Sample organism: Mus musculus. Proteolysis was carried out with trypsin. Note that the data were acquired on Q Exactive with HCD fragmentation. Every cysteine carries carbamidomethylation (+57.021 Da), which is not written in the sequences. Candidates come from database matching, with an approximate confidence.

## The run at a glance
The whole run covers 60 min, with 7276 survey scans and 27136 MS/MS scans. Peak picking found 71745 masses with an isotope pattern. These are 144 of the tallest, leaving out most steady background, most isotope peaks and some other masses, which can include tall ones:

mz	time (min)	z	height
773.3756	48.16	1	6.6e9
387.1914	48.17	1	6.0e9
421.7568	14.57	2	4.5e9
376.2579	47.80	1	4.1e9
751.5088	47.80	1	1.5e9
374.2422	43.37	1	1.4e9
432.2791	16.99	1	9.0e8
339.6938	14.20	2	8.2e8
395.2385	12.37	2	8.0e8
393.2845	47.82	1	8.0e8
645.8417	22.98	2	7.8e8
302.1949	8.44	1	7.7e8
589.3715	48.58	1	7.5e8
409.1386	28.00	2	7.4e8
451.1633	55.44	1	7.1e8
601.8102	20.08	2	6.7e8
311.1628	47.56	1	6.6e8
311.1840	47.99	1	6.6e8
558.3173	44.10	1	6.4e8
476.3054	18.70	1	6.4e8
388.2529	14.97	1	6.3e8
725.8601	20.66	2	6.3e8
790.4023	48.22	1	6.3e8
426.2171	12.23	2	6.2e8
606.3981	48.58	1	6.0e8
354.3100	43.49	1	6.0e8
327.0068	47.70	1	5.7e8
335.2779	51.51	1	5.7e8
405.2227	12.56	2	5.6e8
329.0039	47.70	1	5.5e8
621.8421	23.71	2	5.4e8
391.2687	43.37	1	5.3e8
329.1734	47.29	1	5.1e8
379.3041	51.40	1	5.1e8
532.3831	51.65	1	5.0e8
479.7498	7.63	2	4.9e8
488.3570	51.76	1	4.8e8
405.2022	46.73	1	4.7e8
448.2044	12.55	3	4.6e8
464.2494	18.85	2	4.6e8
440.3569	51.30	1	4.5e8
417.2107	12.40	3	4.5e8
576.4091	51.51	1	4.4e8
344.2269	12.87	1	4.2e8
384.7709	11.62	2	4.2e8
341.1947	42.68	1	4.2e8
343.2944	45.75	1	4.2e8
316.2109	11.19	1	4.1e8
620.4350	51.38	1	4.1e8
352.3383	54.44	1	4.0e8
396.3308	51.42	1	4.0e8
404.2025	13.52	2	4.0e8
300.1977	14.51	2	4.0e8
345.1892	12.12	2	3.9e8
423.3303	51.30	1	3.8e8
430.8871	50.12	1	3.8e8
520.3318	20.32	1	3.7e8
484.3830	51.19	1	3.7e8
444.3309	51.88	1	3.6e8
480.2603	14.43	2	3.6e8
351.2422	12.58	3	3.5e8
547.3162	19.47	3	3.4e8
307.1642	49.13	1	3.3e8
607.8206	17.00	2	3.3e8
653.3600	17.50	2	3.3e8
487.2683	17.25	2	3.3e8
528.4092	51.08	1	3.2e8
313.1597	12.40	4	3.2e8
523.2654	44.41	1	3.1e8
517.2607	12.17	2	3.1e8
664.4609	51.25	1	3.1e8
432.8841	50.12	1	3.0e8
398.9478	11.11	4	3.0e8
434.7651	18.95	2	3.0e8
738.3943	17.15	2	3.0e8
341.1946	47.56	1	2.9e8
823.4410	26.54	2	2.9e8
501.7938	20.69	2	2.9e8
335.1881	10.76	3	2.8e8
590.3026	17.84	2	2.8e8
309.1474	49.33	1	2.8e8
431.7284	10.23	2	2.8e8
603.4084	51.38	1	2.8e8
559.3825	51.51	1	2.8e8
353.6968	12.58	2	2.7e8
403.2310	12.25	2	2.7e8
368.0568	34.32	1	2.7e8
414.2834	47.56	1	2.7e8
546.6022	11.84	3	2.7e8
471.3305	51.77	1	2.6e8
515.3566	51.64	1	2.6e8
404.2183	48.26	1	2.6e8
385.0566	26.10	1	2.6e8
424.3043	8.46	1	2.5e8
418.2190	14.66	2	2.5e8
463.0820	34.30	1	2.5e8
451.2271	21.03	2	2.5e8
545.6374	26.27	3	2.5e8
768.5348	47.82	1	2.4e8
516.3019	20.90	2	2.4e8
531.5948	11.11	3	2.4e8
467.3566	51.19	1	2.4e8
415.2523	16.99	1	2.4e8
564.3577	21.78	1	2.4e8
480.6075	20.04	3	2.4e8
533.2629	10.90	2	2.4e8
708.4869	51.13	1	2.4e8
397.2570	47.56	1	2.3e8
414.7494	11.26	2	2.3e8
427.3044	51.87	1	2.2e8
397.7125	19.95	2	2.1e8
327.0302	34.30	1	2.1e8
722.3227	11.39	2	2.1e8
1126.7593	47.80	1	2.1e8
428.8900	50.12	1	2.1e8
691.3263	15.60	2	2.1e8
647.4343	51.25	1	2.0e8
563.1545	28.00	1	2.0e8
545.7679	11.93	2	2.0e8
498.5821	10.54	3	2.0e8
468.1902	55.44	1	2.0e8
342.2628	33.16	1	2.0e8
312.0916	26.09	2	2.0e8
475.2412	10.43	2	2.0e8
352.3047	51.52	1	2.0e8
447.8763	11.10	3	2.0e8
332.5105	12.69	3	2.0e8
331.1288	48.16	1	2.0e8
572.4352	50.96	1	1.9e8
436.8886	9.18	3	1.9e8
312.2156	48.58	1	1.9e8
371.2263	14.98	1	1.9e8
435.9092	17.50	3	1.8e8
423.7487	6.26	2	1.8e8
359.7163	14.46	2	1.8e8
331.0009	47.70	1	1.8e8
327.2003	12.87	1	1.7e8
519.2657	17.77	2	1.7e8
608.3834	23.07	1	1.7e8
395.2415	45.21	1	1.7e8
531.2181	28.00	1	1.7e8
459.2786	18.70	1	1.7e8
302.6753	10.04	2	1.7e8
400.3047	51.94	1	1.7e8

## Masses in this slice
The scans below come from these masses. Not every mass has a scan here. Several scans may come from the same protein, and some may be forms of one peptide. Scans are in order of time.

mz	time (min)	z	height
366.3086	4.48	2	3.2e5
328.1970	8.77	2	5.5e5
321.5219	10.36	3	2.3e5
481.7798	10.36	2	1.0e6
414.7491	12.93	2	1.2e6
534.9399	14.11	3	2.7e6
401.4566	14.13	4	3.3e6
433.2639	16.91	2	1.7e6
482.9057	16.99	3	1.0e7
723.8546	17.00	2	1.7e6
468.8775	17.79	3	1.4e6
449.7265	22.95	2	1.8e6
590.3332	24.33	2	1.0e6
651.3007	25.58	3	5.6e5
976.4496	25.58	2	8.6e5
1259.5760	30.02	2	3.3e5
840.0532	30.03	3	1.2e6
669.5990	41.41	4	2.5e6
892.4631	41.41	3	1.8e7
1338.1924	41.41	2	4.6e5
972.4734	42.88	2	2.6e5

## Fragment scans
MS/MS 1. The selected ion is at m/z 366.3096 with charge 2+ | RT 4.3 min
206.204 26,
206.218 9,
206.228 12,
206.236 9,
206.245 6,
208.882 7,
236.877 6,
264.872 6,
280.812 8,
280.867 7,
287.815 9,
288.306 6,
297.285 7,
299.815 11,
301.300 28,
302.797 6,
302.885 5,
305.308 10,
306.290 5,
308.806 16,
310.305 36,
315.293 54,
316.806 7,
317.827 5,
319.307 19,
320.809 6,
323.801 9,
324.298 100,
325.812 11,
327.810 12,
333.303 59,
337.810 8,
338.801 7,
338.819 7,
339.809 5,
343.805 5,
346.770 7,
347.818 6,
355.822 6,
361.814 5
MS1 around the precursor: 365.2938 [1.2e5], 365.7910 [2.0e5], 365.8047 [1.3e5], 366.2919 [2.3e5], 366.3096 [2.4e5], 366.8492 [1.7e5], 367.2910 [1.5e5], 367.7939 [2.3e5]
Peptide call: unidentified

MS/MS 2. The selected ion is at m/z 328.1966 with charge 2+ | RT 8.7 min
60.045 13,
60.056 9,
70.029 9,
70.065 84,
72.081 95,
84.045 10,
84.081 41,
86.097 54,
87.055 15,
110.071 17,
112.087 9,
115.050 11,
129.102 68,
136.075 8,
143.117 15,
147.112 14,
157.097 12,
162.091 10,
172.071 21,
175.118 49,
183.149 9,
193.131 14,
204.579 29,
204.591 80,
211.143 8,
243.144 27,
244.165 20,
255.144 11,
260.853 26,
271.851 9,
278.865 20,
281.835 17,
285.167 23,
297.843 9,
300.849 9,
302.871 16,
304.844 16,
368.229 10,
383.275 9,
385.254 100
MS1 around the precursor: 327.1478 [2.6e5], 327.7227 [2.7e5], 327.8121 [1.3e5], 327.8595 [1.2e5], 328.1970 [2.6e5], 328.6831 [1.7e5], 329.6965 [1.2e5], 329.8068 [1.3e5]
Peptide call: GGGVPLR (0.90)
From: [Pyruvate dehydrogenase (acetyl-transferring)] kinase isozyme 2, mitochondrial (Pdk2, Q9JK42) (or a close relative)
Peak assignments: 385.25 = y3, 72.08 = immonium V, 70.07 = immonium P, 129.10 = int. GV-CO, 86.10 = immonium L/I, 175.12 = y1, 172.07 = b3, 87.06 = a2, 157.10 = int. GV, 115.05 = b2, 368.23 = y3-NH3, 183.15 = int. PL-CO, 112.09 = immonium R-NH3, 211.14 = int. PL

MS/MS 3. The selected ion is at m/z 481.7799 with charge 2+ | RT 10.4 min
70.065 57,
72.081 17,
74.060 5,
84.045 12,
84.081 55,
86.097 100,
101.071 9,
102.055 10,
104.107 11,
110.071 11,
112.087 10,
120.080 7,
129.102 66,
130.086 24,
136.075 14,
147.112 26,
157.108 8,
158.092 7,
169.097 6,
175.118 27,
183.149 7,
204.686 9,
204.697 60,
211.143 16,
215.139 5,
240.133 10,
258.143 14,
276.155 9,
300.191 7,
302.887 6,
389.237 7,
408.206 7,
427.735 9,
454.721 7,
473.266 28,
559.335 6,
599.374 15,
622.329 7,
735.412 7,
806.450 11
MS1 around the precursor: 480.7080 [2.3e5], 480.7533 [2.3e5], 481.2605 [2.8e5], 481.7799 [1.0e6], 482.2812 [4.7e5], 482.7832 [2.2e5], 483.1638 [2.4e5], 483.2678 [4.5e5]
Peptide call: RAIFATQR (0.99)
From: Glycogen [starch] synthase, muscle (Gys1, Q9Z1E4)
Peak assignments: 86.10 = immonium L/I, 473.27 = precursor-NH3^2, 175.12 = y1, 84.05 = immonium Q-NH3, 806.45 = y7, 112.09 = immonium R-NH3, 101.07 = immonium Q, 157.11 = y1-H2O, 120.08 = immonium F, 735.41 = y6, 622.33 = y5, 158.09 = y1-NH3, 559.34 = b5, 74.06 = immonium T

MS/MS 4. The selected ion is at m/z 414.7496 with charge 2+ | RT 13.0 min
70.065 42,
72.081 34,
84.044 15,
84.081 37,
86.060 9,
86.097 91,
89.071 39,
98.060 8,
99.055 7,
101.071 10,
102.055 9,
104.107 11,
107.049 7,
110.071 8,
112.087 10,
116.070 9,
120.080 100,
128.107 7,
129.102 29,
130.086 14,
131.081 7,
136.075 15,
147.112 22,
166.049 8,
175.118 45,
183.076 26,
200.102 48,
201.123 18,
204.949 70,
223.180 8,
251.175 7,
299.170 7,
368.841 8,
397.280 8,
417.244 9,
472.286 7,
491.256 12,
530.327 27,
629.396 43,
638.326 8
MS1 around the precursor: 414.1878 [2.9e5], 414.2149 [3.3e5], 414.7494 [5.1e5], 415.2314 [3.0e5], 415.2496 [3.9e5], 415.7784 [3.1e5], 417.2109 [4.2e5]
Peptide call: AQVLLER (0.95)
From: Threonine synthase-like 1 (Thnsl1, Q8BH55)
Peak assignments: 86.10 = immonium L/I, 200.10 = b2, 175.12 = y1, 629.40 = y5, 72.08 = immonium V, 530.33 = y4, 183.08 = b2-NH3, 84.04 = immonium E-H2O, 101.07 = immonium Q, 112.09 = immonium R-NH3, 102.06 = immonium E, 417.24 = y3, 299.17 = b3

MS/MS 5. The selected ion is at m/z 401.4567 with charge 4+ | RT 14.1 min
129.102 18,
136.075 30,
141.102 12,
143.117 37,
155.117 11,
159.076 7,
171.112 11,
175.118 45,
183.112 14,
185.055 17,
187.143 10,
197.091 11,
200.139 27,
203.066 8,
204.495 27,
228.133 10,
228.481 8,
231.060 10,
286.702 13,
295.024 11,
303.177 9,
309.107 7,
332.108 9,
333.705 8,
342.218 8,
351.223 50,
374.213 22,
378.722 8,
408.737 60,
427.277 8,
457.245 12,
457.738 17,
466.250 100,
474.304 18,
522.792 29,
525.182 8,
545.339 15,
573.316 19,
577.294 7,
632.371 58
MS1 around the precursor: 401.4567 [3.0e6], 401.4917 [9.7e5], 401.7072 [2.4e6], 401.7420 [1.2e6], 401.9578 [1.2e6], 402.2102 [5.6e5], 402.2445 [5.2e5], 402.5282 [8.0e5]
Peptide call: NLDDTIDDEKLRR (0.99)
From: Polyadenylate-binding protein (Pabpc4, Q6PHQ9)
Peak assignments: 466.25 = y7^2, 408.74 = y6^2, 351.22 = y5^2, 175.12 = y1, 522.79 = y8^2, 200.14 = a2, 573.32 = y9^2, 457.74 = y7-NH3^2, 286.70 = y4^2, 457.25 = y7-H2O^2, 231.06 = int. DD, 228.13 = b2, 332.11 = int. DDT, 203.07 = int. DD-CO, 342.22 = y5-H2O^2, 427.28 = y3-NH3

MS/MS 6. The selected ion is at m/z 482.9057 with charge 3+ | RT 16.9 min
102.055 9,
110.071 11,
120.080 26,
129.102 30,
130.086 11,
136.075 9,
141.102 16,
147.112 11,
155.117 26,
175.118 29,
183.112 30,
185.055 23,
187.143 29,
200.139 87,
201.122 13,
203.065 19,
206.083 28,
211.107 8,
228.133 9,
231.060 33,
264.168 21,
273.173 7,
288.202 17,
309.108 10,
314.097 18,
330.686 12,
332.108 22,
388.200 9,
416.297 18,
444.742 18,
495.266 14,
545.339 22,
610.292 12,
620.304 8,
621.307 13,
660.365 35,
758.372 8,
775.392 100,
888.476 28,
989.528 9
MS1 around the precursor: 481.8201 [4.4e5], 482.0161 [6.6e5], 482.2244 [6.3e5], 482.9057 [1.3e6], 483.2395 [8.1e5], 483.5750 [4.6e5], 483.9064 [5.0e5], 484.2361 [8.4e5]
Relative to scan 5, the neutral mass is about 156.10 Da lighter. Recurring here: scan 5's b2 and y1. Moved by the same mass, divided by the ion's charge: that scan's y5^2 to 273.17 (y4^2 here), y6^2 to 330.69 (y5^2 here), y7^2 to 388.20 (y6^2 here), y8^2 to 444.74 (y7^2 here), y9^2 to 495.27 (y8^2 here).
Peptide call: NLDDTIDDEKLR (0.99)
From: Polyadenylate-binding protein (Pabpc4, Q6PHQ9)
Peak assignments: 775.39 = y6, 200.14 = a2, 660.37 = y5, 231.06 = int. DD, 175.12 = y1, 888.48 = y7, 545.34 = y4, 332.11 = int. DDT, 264.17 = y4-H2O^2, 203.07 = int. DD-CO, 314.10 = int. DDT-H2O, 444.74 = y7^2, 416.30 = y3, 288.20 = y2, 495.27 = y8^2, 330.69 = y5^2, 610.29 = y10^2, 388.20 = y6^2, 989.53 = y8, 102.06 = immonium E, 228.13 = b2, 758.37 = y6-NH3, 211.11 = b2-NH3, 273.17 = y4^2

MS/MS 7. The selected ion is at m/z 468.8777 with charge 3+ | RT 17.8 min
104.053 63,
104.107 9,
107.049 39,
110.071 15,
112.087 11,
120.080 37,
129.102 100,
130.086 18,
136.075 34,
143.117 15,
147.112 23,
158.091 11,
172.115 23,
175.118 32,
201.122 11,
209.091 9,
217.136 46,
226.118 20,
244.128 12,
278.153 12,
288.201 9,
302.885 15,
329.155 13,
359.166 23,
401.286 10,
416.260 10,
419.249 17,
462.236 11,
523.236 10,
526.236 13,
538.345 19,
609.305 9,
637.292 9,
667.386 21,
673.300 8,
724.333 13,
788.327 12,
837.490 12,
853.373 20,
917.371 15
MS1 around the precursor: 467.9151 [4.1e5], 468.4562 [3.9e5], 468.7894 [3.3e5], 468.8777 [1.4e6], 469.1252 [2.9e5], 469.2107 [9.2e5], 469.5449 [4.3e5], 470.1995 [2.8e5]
Peptide call: MLDKEDFTM[+15.9949]MK (0.95); alternatively MLDKEDFTMM[+15.9949]K (0.05)
From: Glycogen [starch] synthase, muscle (Gys1, Q9Z1E4)
Peak assignments for the first candidate: 129.10 = y1-H2O, 104.05 = immonium M, 217.14 = a2, 120.08 = immonium F, 147.11 = y1, 853.37 = y7-CH4SO, 130.09 = y1-NH3, 917.37 = y7, 526.24 = y4, 724.33 = y6-CH4SO, 788.33 = y6, 278.15 = y2, 462.24 = y4-CH4SO, 523.24 = y8^2, 637.29 = y10^2, 609.31 = y5-CH4SO, 673.30 = y5

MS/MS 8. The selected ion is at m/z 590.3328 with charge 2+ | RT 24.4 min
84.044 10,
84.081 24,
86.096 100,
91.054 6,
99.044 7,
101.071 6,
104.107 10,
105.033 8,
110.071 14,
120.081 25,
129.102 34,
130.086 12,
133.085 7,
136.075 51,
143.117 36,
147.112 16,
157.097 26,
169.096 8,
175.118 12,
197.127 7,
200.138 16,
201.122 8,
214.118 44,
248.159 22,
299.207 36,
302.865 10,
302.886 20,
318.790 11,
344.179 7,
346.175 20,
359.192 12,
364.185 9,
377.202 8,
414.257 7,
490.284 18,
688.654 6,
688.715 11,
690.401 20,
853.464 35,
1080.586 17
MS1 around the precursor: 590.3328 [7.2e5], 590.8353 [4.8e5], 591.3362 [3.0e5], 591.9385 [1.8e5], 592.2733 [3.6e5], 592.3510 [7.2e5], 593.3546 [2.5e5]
Peptide call: VGGIYTVLQ[+0.9840]TK (0.99)
From: Glycogen [starch] synthase, muscle (Gys1, Q9Z1E4)
Peak assignments: 86.10 = immonium L/I, 136.08 = immonium Y, 214.12 = b3, 853.46 = y7, 129.10 = a2, 157.10 = b2, 84.08 = immonium K-NH3, 248.16 = y2, 690.40 = y6, 346.18 = int. YTV-H2O, 490.28 = y4, 1080.59 = y10, 147.11 = y1, 130.09 = y1-NH3, 359.19 = y3-H2O, 364.19 = int. YTV, 201.12 = int. TV, 377.20 = y3, 344.18 = int. LQ[+0.9840]T

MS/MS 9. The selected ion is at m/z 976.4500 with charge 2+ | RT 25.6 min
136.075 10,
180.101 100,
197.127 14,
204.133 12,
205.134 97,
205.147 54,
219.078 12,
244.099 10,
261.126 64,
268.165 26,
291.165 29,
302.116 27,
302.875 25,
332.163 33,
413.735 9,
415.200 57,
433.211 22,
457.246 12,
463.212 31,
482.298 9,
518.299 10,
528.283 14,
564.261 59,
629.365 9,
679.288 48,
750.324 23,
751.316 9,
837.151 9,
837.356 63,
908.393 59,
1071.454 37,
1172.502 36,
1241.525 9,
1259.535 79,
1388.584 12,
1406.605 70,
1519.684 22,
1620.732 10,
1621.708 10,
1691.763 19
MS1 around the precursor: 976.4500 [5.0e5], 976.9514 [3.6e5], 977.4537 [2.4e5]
Peptide call: LM[+15.9949]ATLFSTYASADTGDSGK (0.99)
From: Myosin-6 (Myh6, Q02566)
Peak assignments: 1259.54 = y13, 1406.61 = y14, 261.13 = b2, 837.36 = y9, 908.39 = y10, 564.26 = y6, 415.20 = b4-H2O, 679.29 = y7, 1071.45 = y11, 1172.50 = y12, 332.16 = b3, 463.21 = y5, 291.17 = y3, 268.17 = b3-CH4SO, 750.32 = y8, 1519.68 = y15, 433.21 = b4, 1691.76 = y17, 528.28 = b5-H2O, 197.13 = b2-CH4SO, 219.08 = int. M[+15.9949]A, 1388.58 = y14-H2O, 204.13 = y2, 136.08 = immonium Y, 1620.73 = y16, 1241.53 = y13-H2O, 482.30 = b5-CH4SO, 629.37 = b6-CH4SO

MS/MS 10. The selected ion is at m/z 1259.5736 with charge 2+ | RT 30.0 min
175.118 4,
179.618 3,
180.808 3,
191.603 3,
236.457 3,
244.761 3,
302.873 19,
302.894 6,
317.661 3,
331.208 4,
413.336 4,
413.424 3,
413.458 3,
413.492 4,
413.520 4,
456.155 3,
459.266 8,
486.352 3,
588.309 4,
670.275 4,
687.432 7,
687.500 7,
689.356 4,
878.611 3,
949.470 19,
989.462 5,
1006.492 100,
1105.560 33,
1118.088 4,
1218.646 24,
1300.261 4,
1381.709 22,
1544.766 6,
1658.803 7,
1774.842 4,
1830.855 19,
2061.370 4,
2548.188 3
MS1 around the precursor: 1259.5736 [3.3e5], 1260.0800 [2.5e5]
Peptide call: VTGDEWGDNYYLVGPYTEQGVR (0.99)
From: Glycogen [starch] synthase, muscle (Gys1, Q9Z1E4)
Peak assignments: 1006.49 = y9, 1105.56 = y10, 1218.65 = y11, 1381.71 = y12, 1830.86 = y16, 949.47 = y8, 459.27 = y4, 1658.80 = y14, 1544.77 = y13, 989.46 = y9-NH3, 331.21 = y3, 689.36 = y6, 588.31 = y5, 175.12 = y1, 670.28 = b6-H2O

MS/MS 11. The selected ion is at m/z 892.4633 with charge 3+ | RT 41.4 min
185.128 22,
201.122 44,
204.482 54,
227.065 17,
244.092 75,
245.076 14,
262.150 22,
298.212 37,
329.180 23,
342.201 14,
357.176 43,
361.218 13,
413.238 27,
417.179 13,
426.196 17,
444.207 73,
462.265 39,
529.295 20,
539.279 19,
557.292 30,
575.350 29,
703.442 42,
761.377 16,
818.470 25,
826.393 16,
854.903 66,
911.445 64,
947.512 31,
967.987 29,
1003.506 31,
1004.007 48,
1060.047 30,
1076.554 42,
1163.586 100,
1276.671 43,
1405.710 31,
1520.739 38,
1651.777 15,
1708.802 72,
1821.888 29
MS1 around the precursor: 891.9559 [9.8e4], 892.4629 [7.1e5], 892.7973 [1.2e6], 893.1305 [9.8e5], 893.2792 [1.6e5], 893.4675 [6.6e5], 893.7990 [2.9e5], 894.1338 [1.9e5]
Peptide call: SLQDIIAILGMDELSEEDKLTVSR (0.99)
From: ATP synthase F(1) complex catalytic subunit beta, mitochondrial (Atp5f1b, P56480)
Peak assignments: 1163.59 = y10, 244.09 = int. QD, 444.21 = b4, 1708.80 = y15, 854.90 = y15^2, 911.45 = y16^2, 1004.01 = y18^2 iso1, 201.12 = b2, 1276.67 = y11, 357.18 = int. LQD, 703.44 = y6, 1076.55 = y9, 462.27 = y4, 1520.74 = y13, 298.21 = int. IIA, 1003.51 = y18^2, 947.51 = y8, 1405.71 = y12, 557.29 = b5, 1060.05 = y19^2, 1821.89 = y16, 575.35 = y5, 967.99 = y17^2, 413.24 = int. DIIA, 818.47 = y7, 329.18 = b3, 185.13 = int. IA, 262.15 = y2, 529.30 = a5, 539.28 = b5-H2O, 426.20 = b4-H2O, 227.07 = int. DE-H2O, 826.39 = y14^2, 1651.78 = y14, 342.20 = int. DII, 245.08 = int. DE, 417.18 = int. LGMD, 361.22 = y3

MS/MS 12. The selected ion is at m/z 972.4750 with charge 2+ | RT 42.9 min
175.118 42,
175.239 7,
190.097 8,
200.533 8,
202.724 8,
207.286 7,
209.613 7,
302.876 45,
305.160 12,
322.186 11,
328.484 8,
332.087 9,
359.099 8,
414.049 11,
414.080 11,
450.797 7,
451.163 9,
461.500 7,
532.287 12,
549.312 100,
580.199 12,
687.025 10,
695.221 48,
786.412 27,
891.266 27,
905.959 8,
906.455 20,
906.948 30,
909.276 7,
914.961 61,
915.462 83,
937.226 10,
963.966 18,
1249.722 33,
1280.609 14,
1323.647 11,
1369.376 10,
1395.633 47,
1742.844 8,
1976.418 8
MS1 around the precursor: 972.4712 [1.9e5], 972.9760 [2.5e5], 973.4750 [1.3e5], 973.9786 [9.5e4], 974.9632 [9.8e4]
Peptide call: unidentified

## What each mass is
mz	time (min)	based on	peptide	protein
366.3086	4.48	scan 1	no label	-
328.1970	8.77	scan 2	GGGVPLR	Pdk2 (or a close relative)
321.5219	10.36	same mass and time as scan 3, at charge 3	RAIFATQR	Gys1
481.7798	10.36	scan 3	RAIFATQR	Gys1
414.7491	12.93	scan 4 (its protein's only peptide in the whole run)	AQVLLER	Thnsl1 (rests on one peptide)
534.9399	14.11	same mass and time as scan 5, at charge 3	NLDDTIDDEKLRR	Pabpc4
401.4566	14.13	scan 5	NLDDTIDDEKLRR	Pabpc4
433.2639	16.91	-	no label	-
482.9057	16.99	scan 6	NLDDTIDDEKLR	Pabpc4
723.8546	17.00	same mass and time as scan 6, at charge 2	NLDDTIDDEKLR	Pabpc4
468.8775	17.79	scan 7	MLDKEDFTM[+15.9949]MK (site uncertain)	Gys1
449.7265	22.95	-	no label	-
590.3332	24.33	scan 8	VGGIYTVLQ[+0.9840]TK	Gys1
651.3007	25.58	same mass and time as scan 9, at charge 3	LM[+15.9949]ATLFSTYASADTGDSGK	Myh6
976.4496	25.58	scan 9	LM[+15.9949]ATLFSTYASADTGDSGK	Myh6
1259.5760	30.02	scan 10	VTGDEWGDNYYLVGPYTEQGVR	Gys1
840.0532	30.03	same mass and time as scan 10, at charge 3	VTGDEWGDNYYLVGPYTEQGVR	Gys1
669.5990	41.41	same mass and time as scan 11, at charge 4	SLQDIIAILGMDELSEEDKLTVSR	Atp5f1b
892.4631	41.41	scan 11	SLQDIIAILGMDELSEEDKLTVSR	Atp5f1b
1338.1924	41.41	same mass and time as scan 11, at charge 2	SLQDIIAILGMDELSEEDKLTVSR	Atp5f1b
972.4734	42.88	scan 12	no label	-

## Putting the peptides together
- Scans 3, 7, 8 and 10: 4 peptides of Glycogen [starch] synthase, muscle (Gys1, Q9Z1E4). These scans cover residues 40-50, 53-74 and 419-437 of its 738 residues.
- Scans 5 and 6: 2 peptides of Polyadenylate-binding protein (Pabpc4, Q6PHQ9). These scans cover residues 300-312 of its 660 residues.